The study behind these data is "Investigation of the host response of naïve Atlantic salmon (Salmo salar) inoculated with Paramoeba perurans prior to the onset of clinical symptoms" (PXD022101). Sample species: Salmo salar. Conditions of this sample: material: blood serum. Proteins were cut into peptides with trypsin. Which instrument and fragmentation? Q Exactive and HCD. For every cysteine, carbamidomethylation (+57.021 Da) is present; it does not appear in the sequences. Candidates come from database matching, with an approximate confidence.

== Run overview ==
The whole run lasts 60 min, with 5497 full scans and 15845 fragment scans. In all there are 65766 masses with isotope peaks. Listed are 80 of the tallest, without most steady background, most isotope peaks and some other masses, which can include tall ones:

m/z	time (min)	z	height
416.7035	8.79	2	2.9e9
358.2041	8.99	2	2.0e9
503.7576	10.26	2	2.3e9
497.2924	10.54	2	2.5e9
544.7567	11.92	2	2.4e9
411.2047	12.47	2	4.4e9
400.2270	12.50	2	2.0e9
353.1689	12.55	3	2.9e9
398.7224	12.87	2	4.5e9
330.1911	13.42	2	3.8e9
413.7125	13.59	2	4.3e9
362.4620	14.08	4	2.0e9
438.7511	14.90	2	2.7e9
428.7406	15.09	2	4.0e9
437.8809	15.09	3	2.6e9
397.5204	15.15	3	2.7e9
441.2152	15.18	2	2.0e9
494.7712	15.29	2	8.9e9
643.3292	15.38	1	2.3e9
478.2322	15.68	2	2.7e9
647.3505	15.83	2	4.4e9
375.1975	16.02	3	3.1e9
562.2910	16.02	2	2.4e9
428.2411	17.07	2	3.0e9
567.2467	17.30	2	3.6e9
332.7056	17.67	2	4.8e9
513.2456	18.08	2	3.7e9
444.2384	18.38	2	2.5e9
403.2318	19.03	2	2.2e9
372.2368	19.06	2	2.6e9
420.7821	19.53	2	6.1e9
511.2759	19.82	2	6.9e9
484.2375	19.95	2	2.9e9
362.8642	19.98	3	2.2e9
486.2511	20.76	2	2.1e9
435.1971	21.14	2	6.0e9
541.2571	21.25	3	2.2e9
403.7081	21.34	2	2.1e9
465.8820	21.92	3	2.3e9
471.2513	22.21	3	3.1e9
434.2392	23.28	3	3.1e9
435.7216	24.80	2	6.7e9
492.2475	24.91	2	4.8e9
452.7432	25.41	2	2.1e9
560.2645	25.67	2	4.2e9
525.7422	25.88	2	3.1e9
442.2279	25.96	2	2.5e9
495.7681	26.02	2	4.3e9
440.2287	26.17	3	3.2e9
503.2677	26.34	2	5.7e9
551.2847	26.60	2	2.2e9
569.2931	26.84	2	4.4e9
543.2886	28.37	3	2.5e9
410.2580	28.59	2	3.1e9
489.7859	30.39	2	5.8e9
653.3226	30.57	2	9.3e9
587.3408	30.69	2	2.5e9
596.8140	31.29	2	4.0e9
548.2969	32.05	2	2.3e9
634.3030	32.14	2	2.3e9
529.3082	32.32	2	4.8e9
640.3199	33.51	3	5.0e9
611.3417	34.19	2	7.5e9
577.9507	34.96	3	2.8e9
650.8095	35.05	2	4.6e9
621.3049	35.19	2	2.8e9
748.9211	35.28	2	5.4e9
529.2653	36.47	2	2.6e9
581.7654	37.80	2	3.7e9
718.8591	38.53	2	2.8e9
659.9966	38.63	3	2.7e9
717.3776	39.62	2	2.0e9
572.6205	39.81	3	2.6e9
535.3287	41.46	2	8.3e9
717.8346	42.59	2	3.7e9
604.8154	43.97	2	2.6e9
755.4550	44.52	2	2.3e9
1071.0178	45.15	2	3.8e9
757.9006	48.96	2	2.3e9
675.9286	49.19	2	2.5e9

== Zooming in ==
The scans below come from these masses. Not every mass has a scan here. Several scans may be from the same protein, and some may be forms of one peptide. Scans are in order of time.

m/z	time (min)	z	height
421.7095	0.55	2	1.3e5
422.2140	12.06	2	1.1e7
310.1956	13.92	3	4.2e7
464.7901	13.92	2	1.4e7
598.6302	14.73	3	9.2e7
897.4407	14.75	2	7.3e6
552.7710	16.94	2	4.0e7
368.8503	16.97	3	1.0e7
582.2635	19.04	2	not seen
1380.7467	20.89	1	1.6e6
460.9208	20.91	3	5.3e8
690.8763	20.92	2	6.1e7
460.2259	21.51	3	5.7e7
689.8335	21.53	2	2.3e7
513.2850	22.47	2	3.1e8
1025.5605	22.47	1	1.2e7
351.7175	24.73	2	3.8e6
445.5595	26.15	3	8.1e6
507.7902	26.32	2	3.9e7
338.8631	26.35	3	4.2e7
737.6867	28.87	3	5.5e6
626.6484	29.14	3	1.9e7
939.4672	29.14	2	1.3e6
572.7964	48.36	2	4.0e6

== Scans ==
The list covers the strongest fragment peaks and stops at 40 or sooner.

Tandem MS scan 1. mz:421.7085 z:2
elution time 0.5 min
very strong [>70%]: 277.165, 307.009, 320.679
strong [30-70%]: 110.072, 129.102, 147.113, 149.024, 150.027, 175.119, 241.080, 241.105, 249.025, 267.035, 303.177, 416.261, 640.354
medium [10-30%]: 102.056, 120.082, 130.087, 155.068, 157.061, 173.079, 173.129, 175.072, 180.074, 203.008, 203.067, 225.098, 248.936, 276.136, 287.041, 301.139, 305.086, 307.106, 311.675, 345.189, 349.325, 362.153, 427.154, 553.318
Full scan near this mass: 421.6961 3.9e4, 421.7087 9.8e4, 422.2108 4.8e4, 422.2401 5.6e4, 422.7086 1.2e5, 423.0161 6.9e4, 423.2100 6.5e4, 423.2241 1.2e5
Fragment assignments:
mz,ion
175.119,y1 +R
303.177,y2 +Q
416.261,y3 +I
553.318,y4 +H
277.165,y4++
640.354,y5 +S
320.679,y5++
203.067,b2 +SD
427.154,b4 +SH
311.675,y5-H2O++
175.072,a2
225.098,int SH
110.072,imm H
Ranked matches:
#1 SDSHIQR, 99%
From: Inter-alpha-trypsin inhibitor heavy chain H3 isoform X1 (LOC106565161, A0A1S3L906)

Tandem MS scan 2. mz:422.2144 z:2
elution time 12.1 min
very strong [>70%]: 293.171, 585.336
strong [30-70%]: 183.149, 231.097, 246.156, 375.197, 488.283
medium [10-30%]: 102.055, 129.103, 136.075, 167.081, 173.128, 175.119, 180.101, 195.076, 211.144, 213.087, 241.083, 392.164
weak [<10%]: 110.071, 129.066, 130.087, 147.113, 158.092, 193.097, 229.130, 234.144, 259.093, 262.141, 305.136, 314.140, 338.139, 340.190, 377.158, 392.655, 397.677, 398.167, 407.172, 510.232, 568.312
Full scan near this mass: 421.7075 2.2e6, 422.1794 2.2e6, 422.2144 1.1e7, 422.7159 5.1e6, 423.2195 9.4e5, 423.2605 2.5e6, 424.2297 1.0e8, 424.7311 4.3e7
Fragment assignments:
mz,ion
175.119,y1 +R
246.156,y2 +A
375.197,y3 +E
488.283,y4 +I
585.336,y5 +P
293.171,y5++
259.093,b2 +EE
158.092,y1-NH3
229.130,y2-NH3
568.312,y5-NH3
241.083,b2-H2O
338.139,b3-H2O
102.055,a1
231.097,a2
183.149,int PI-CO
211.144,int PI
Ranked matches:
#1 EEPIEAR, 99%
From: Inter-alpha-trypsin inhibitor heavy chain H3 isoform X1 (LOC106565161, A0A1S3L906)

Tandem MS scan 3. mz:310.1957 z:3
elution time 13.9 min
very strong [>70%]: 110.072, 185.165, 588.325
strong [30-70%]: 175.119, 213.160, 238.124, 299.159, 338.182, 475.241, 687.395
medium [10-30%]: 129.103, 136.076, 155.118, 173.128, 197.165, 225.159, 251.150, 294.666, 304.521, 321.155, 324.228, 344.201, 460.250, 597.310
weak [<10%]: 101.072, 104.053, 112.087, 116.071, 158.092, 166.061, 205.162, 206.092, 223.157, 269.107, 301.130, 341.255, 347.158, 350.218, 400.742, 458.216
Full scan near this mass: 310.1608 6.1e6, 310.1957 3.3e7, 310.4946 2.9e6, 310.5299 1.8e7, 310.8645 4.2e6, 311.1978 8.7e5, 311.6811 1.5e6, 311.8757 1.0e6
Fragment assignments:
mz,ion
175.119,y1 +R
338.182,y2 +Y
475.241,y3 +H
238.124,y3++
588.325,y4 +I
294.666,y4++
687.395,y5 +V
344.201,y5++
400.742,y6++ +I
341.255,b3 +KIV
158.092,y1-NH3
321.155,y2-NH3
458.216,y3-NH3
225.159,b2-NH3
324.228,b3-NH3
304.521,precursor-NH3+++
185.165,int IV-CO
213.160,int IV
223.157,int IH-CO
251.150,int IH
301.130,int HY
350.218,int VIH
110.072,imm H
112.087,imm R-NH3
136.076,imm Y
Ranked matches:
#1 KIVIHYR, 99%
From: Inter-alpha-trypsin inhibitor heavy chain H3 isoform X1 (LOC106565161, A0A1S3L906)

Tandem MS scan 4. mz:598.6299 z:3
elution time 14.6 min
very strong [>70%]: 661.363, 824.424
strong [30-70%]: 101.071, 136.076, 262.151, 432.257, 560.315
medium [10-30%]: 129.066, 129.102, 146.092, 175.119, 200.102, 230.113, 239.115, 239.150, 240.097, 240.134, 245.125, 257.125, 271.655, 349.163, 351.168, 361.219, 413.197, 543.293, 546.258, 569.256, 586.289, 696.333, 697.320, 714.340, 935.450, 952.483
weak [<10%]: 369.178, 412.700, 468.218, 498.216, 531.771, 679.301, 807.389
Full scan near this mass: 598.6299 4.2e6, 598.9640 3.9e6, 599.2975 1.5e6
Fragment assignments:
mz,ion
175.119,y1 +R
262.151,y2 +S
361.219,y3 +V
432.257,y4 +A
560.315,y5 +Q
661.363,y6 +T
824.424,y7 +Y
952.483,y8 +Q
714.340,b6
245.125,y2-NH3
543.293,y5-NH3
271.655,y5-H2O++
935.450,y8-NH3
531.771,y9-H2O++
239.150,b2-H2O
240.134,b2-NH3
369.178,b3-NH3
498.216,b4-NH3
569.256,b5-NH3
696.333,b6-H2O
697.320,b6-NH3
349.163,b6-NH3++
412.700,b7-H2O++
101.071,a1
200.102,int AQ
230.113,int TQ
257.125,int QQ
136.076,imm Y
Ranked matches:
#1 QKEEAQQQYTQAVSR, 99%
From: Inter-alpha-trypsin inhibitor heavy chain H3 isoform X1 (LOC106565161, A0A1S3L906)

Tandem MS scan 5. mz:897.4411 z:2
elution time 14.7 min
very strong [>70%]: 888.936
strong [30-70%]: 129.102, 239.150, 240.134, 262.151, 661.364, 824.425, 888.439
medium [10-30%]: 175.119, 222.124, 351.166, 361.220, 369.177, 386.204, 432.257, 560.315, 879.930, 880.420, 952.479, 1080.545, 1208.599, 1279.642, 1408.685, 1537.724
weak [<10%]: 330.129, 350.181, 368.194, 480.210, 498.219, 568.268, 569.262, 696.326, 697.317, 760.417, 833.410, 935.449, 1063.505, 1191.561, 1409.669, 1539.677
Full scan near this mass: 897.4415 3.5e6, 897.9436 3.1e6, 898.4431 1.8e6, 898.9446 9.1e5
Same neutral mass as scan 4, at another charge and at about the same time. The peaks in common include that scan's y1, y2, y3, y4, y5, y6, y7 and y8.
Fragment assignments:
mz,ion
175.119,y1 +R
262.151,y2 +S
361.220,y3 +V
432.257,y4 +A
560.315,y5 +Q
661.364,y6 +T
824.425,y7 +Y
952.479,y8 +Q
1080.545,y9 +Q
1208.599,y10 +Q
1279.642,y11 +A
1408.685,y12 +E
1537.724,y13 +E
833.410,y14++ +K
386.204,b3 +QKE
239.150,b2-H2O
240.134,b2-NH3
368.194,b3-H2O
369.177,b3-NH3
498.219,b4-NH3
568.268,b5-H2O
569.262,b5-NH3
696.326,b6-H2O
697.317,b6-NH3
888.439,precursor-H2O++
888.936,precursor-NH3++
330.129,int EEA
Ranked matches:
#1 QKEEAQQQYTQAVSR, 99%
From: Inter-alpha-trypsin inhibitor heavy chain H3 isoform X1 (LOC106565161, A0A1S3L906)

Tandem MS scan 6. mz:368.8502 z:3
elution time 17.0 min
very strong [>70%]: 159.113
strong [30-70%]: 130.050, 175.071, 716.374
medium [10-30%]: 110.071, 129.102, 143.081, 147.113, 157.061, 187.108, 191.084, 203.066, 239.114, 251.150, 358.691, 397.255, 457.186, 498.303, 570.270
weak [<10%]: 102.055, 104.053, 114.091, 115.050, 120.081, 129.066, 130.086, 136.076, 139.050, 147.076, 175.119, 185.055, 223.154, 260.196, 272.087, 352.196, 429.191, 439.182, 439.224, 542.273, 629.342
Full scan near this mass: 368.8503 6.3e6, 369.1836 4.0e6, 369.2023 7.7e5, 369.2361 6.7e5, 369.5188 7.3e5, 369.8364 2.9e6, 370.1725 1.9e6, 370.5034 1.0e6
Fragment assignments:
mz,ion
147.113,y1 +K
260.196,y2 +L
397.255,y3 +H
498.303,y4 +T
629.342,y5 +M
716.374,y6 +S
358.691,y6++
203.066,b2 +DS
129.102,y1-H2O
130.086,y1-NH3
185.055,b2-H2O
272.087,b3-H2O
175.071,a2
352.196,int THL
457.186,int SMTH
104.053,imm M
110.071,imm H
Ranked matches:
#1 DSSVSMTHLK, 99%
From: Uncharacterized protein isoform X1 (LOC106606764, A0ABM3EY48)

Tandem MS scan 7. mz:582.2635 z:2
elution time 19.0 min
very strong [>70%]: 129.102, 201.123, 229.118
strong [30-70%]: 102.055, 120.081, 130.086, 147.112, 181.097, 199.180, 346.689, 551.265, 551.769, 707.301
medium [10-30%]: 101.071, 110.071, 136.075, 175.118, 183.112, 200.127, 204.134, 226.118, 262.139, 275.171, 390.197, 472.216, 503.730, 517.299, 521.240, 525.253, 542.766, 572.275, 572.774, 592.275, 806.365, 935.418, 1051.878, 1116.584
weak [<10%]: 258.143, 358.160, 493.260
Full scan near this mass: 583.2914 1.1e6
Fragment assignments:
mz,ion
147.112,y1 +K
204.134,y2 +G
275.171,y3 +A
390.197,y4 +D
521.240,y5 +M
592.275,y6 +A
707.301,y7 +D
806.365,y8 +V
935.418,y9 +E
229.118,b2 +VE
358.160,b3 +E
129.102,y1-H2O
130.086,y1-NH3
258.143,y3-NH3
201.123,a2
102.055,imm E
Ranked matches:
#1 VEEVDAMDAGK, 99%
From: Alpha-1,4 glucan phosphorylase (pygma, B5DG55)

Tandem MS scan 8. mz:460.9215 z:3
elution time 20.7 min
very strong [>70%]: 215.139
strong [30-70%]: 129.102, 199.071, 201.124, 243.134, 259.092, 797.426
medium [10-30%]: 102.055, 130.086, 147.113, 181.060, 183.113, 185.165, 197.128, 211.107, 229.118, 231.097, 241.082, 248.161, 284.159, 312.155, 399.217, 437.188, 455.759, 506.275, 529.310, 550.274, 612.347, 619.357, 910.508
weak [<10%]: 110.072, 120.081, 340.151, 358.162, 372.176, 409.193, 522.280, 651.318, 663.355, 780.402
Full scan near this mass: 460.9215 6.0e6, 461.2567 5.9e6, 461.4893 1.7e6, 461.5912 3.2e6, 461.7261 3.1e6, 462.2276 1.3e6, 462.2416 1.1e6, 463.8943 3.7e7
Fragment assignments:
mz,ion
147.113,y1 +K
248.161,y2 +T
612.347,y5 +NHI
797.426,y7 +GQ
399.217,y7++
910.508,y8 +I
455.759,y8++
243.134,b2 +LE
372.176,b3 +E
129.102,y1-H2O
130.086,y1-NH3
780.402,y7-NH3
215.139,a2
201.124,int EV-CO
211.107,int EV-H2O
229.118,int EV
231.097,int EE-CO
241.082,int EE-H2O
259.092,int EE
340.151,int EEV-H2O
358.162,int EEV
437.188,int GQNH
102.055,imm E
110.072,imm H
Ranked matches:
#1 LEEVIGQNHITK, 99%
From: Thyroxine-binding globulin (LOC106580072, A0A1S3NL72)

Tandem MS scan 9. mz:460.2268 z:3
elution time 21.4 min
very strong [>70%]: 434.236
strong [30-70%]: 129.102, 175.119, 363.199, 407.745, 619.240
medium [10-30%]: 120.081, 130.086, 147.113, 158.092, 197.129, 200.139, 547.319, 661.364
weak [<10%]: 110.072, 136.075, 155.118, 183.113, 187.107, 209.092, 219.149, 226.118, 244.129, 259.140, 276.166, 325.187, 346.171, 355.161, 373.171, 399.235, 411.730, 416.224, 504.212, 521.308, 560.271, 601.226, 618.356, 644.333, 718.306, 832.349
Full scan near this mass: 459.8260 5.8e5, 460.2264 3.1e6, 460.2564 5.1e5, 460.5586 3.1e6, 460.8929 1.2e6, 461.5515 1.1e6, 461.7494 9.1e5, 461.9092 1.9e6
Fragment assignments:
mz,ion
175.119,y1 +R
276.166,y2 +T
363.199,y3 +S
434.236,y4 +A
547.319,y5 +I
661.364,y6 +N
244.129,b2 +DK
373.171,b3 +E
504.212,b4 +M
619.240,b5 +D
718.306,b6 +V
832.349,b7 +N
158.092,y1-NH3
259.140,y2-NH3
346.171,y3-NH3
416.224,y4-H2O
644.333,y6-NH3
226.118,b2-H2O
355.161,b3-H2O
601.226,b5-H2O
Ranked matches:
#1 DKEMDVNIASTR, 99%
From: Inter-alpha-trypsin inhibitor heavy chain H3 isoform X1 (LOC106565161, A0A1S3L906)

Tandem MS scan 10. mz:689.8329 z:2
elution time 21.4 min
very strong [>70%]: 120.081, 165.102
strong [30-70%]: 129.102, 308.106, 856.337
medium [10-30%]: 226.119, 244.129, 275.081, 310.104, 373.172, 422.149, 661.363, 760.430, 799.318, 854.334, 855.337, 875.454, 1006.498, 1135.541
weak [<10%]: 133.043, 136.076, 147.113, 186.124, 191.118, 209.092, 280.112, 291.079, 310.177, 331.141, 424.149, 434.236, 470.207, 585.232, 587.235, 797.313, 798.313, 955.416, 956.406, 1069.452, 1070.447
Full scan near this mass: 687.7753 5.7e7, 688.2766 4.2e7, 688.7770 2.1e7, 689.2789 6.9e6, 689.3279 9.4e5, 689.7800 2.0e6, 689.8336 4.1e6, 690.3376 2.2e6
The same neutral mass as scan 9, in a different charge state and at about the same time. The peaks in common include scan 9's b2, b3, y4 and y6.
Fragment assignments:
mz,ion
434.236,y4
661.363,y6 +NI
760.430,y7 +V
875.454,y8 +D
1006.498,y9 +M
1135.541,y10 +E
244.129,b2 +DK
373.172,b3 +E
226.119,b2-H2O
Ranked matches:
#1 DKEMDVNIASTR, 99%
From: Inter-alpha-trypsin inhibitor heavy chain H3 isoform X1 (LOC106565161, A0A1S3L906)

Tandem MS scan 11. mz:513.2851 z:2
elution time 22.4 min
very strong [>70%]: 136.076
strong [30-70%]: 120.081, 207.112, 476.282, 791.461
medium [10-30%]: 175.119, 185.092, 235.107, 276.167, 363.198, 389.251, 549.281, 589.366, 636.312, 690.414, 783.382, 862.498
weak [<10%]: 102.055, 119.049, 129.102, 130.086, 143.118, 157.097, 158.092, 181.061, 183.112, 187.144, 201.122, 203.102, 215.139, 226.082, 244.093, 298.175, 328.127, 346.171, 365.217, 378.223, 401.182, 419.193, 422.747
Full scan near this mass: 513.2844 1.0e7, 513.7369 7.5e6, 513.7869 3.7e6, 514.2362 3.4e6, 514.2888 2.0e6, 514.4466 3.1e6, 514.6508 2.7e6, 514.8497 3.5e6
Fragment assignments:
mz,ion
175.119,y1 +R
363.198,y3 +TS
476.282,y4 +I
589.366,y5 +I
690.414,y6 +T
791.461,y7 +T
862.498,y8 +A
235.107,b2 +YA
158.092,y1-NH3
346.171,y3-NH3
422.747,y8-H2O++
419.193,b4-H2O
207.112,a2
185.092,int TT-H2O
187.144,int TI-CO
203.102,int TT
215.139,int TI
136.076,imm Y
Ranked matches:
#1 YATTIITSR, 99%
From: Inter-alpha-trypsin inhibitor heavy chain H3 isoform X1 (LOC106565161, A0A1S3L906)

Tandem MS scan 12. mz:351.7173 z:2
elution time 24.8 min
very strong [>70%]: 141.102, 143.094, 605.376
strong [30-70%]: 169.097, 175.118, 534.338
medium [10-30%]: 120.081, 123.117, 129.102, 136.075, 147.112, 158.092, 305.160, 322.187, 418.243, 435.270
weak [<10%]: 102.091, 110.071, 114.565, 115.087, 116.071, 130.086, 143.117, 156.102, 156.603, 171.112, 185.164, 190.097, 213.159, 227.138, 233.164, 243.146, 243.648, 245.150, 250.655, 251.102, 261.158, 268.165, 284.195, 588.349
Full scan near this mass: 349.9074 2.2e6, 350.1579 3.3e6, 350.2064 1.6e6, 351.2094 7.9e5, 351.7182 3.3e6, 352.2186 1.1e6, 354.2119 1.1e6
Fragment assignments: none
Ranked matches: no peptide assigned

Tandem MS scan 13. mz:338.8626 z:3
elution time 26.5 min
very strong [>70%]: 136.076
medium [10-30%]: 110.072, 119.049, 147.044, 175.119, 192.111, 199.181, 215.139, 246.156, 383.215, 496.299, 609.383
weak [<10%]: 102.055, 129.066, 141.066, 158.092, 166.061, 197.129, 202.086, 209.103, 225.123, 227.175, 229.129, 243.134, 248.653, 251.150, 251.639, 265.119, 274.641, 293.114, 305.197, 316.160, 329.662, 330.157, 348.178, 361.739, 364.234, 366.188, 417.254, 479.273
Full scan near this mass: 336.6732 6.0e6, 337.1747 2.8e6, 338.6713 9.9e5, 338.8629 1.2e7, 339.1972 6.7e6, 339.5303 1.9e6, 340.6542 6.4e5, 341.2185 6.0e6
Fragment assignments:
mz,ion
175.119,y1 +R
246.156,y2 +A
383.215,y3 +H
192.111,y3++
496.299,y4 +I
248.653,y4++
609.383,y5 +L
305.197,y5++
361.739,y6++ +L
293.114,b2 +YE
158.092,y1-NH3
229.129,y2-NH3
366.188,y3-NH3
479.273,y4-NH3
417.254,y7-H2O++
265.119,a2
199.181,int LL-CO
209.103,int HA
215.139,int EL-CO
225.123,int EL-H2O
227.175,int LL
243.134,int EL
251.150,int IH
364.234,int LIH
102.055,imm E
110.072,imm H
136.076,imm Y
Ranked matches:
#1 YELLIHAR, 99%
From: Inter-alpha-trypsin inhibitor heavy chain H3 isoform X1 (LOC106565161, A0A1S3L906)

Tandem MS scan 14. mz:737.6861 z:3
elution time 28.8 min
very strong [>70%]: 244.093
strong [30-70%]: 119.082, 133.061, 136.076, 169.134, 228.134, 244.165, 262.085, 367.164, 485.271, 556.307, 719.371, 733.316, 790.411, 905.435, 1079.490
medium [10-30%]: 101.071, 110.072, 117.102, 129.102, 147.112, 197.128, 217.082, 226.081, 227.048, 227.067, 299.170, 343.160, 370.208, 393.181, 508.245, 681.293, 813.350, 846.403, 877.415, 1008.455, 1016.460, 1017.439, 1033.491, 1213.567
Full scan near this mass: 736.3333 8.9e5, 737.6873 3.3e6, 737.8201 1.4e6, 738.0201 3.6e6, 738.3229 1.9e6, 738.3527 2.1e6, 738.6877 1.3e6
Fragment assignments:
mz,ion
147.112,y1 +K
244.165,y2 +P
485.271,y5 +GPS
556.307,y6 +A
719.371,y7 +Y
790.411,y8 +A
905.435,y9 +D
1033.491,y10 +Q
244.093,b2 +DQ
343.160,b3 +V
681.293,b6 +NSH
877.415,b8 +PV
1008.455,b9 +M
1079.490,b10 +A
129.102,y1-H2O
1016.460,y10-NH3
508.245,y10-H2O++
226.081,b2-H2O
227.067,b2-NH3
169.134,int PV-CO
197.128,int PV
228.134,int QV
299.170,int AVQ
101.071,imm Q
110.072,imm H
136.076,imm Y
Ranked matches:
#1 DQVNSHPVMAVQDAYAGPSPK, 99%
From: Inter-alpha-trypsin inhibitor heavy chain H3 isoform X1 (LOC106565161, A0A1S3L906)

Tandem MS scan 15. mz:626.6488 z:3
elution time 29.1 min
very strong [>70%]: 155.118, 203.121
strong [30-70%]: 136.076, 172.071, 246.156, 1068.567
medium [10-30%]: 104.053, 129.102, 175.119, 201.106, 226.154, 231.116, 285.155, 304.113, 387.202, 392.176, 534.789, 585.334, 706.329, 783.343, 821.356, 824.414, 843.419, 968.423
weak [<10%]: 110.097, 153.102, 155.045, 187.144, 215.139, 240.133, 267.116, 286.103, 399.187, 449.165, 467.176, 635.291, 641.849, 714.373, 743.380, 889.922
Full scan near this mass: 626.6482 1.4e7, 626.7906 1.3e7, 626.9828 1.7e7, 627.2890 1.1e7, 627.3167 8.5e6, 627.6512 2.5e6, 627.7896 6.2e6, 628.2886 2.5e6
Against scan 2, the neutral mass is about 1034.51 Da heavier. Shared peaks include scan 2's y1, y2 and y5.
Fragment assignments:
mz,ion
175.119,y1 +R
246.156,y2 +A
585.334,y5 +PIE
714.373,y6 +E
843.419,y7 +E
1068.567,y9 +PK
534.789,y9++
641.849,y11++ +TL
824.414,y14++ +YSD
889.922,y15++ +M
231.116,b2 +VM
203.121,a2
187.144,int TL-CO
215.139,int TL
226.154,int PK
286.103,int SDT-H2O
304.113,int SDT
467.176,int YSDT
104.053,imm M
136.076,imm Y
Ranked matches:
#1 VMYSDTLPKEEPIEAR, 99%
From: Inter-alpha-trypsin inhibitor heavy chain H3 isoform X1 (LOC106565161, A0A1S3L906)
Likely interfering peptide: GNLFDANTMNR, charge 2, m/z 626.79; its peaks: b2 172.071, b3 285.155, y5 635.291, y6 706.329, y7 821.356, y8 968.423

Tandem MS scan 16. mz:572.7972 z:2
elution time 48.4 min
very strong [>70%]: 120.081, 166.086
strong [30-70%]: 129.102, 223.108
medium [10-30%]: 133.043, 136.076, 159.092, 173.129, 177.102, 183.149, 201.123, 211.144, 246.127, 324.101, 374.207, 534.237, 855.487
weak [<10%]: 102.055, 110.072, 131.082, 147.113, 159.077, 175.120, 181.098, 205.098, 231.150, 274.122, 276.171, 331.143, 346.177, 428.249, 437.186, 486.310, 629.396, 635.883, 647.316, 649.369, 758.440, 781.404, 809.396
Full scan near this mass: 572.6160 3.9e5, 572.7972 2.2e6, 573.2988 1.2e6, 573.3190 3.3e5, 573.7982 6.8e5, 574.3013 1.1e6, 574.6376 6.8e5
Fragment assignments:
mz,ion
166.086,y1 +F
223.108,y2 +G
276.171,b2 +KF
486.310,b4 +PL
649.369,b5 +Y
809.396,b6 +C
205.098,y2-H2O
781.404,a6
183.149,int PL-CO
211.144,int PL
246.127,int CL-CO
274.122,int CL
324.101,int YC
331.143,int CLG
374.207,int PLY
437.186,int LYC
534.237,int PLYC
120.081,imm F
133.043,imm C(cam)
136.076,imm Y
Ranked matches:
#1 KFPLYCLGF, 99%
From: Inter-alpha-trypsin inhibitor heavy chain H3 isoform X1 (LOC106565161, A0A1S3L906)

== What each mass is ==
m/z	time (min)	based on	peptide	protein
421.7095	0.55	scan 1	SDSHIQR	Inter-alpha-trypsin inhibitor heavy chain H3 isoform X1 (A0A1S3L906)
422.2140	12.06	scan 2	EEPIEAR	Inter-alpha-trypsin inhibitor heavy chain H3 isoform X1 (A0A1S3L906)
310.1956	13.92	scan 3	KIVIHYR	Inter-alpha-trypsin inhibitor heavy chain H3 isoform X1 (A0A1S3L906)
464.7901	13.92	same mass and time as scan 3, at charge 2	KIVIHYR	Inter-alpha-trypsin inhibitor heavy chain H3 isoform X1 (A0A1S3L906)
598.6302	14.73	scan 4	QKEEAQQQYTQAVSR	Inter-alpha-trypsin inhibitor heavy chain H3 isoform X1 (A0A1S3L906)
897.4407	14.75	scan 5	QKEEAQQQYTQAVSR	Inter-alpha-trypsin inhibitor heavy chain H3 isoform X1 (A0A1S3L906)
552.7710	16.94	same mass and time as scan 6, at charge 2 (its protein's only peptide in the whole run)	DSSVSMTHLK	Uncharacterized protein isoform X1 (A0ABM3EY48) (rests on one peptide)
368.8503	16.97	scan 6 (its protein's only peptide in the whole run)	DSSVSMTHLK	Uncharacterized protein isoform X1 (A0ABM3EY48) (rests on one peptide)
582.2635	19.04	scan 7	VEEVDAMDAGK	pygma
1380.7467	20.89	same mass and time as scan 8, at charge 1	LEEVIGQNHITK	Thyroxine-binding globulin (A0A1S3NL72)
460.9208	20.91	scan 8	LEEVIGQNHITK	Thyroxine-binding globulin (A0A1S3NL72)
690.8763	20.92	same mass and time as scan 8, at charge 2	LEEVIGQNHITK	Thyroxine-binding globulin (A0A1S3NL72)
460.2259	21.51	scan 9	DKEMDVNIASTR	Inter-alpha-trypsin inhibitor heavy chain H3 isoform X1 (A0A1S3L906)
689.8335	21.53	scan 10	DKEMDVNIASTR	Inter-alpha-trypsin inhibitor heavy chain H3 isoform X1 (A0A1S3L906)
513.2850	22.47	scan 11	YATTIITSR	Inter-alpha-trypsin inhibitor heavy chain H3 isoform X1 (A0A1S3L906)
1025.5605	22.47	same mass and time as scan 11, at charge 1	YATTIITSR	Inter-alpha-trypsin inhibitor heavy chain H3 isoform X1 (A0A1S3L906)
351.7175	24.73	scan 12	unknown	-
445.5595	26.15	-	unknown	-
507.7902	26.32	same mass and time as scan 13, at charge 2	YELLIHAR	Inter-alpha-trypsin inhibitor heavy chain H3 isoform X1 (A0A1S3L906)
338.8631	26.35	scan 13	YELLIHAR	Inter-alpha-trypsin inhibitor heavy chain H3 isoform X1 (A0A1S3L906)
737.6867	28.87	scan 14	DQVNSHPVMAVQDAYAGPSPK	Inter-alpha-trypsin inhibitor heavy chain H3 isoform X1 (A0A1S3L906)
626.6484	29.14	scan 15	VMYSDTLPKEEPIEAR	Inter-alpha-trypsin inhibitor heavy chain H3 isoform X1 (A0A1S3L906)
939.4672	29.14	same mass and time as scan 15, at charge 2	VMYSDTLPKEEPIEAR	Inter-alpha-trypsin inhibitor heavy chain H3 isoform X1 (A0A1S3L906)
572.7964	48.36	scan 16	KFPLYCLGF	Inter-alpha-trypsin inhibitor heavy chain H3 isoform X1 (A0A1S3L906)

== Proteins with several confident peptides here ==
- Scans 1, 2, 3, 4, 5, 9, 10, 11, 13, 14, 15 and 16: 10 peptides of Inter-alpha-trypsin inhibitor heavy chain H3 isoform X1 (LOC106565161, A0A1S3L906). These scans cover residues 45-53, 94-108, 154-161, 401-409, 508-530, 614-634, 753-759 and 801-812 of its 908 residues.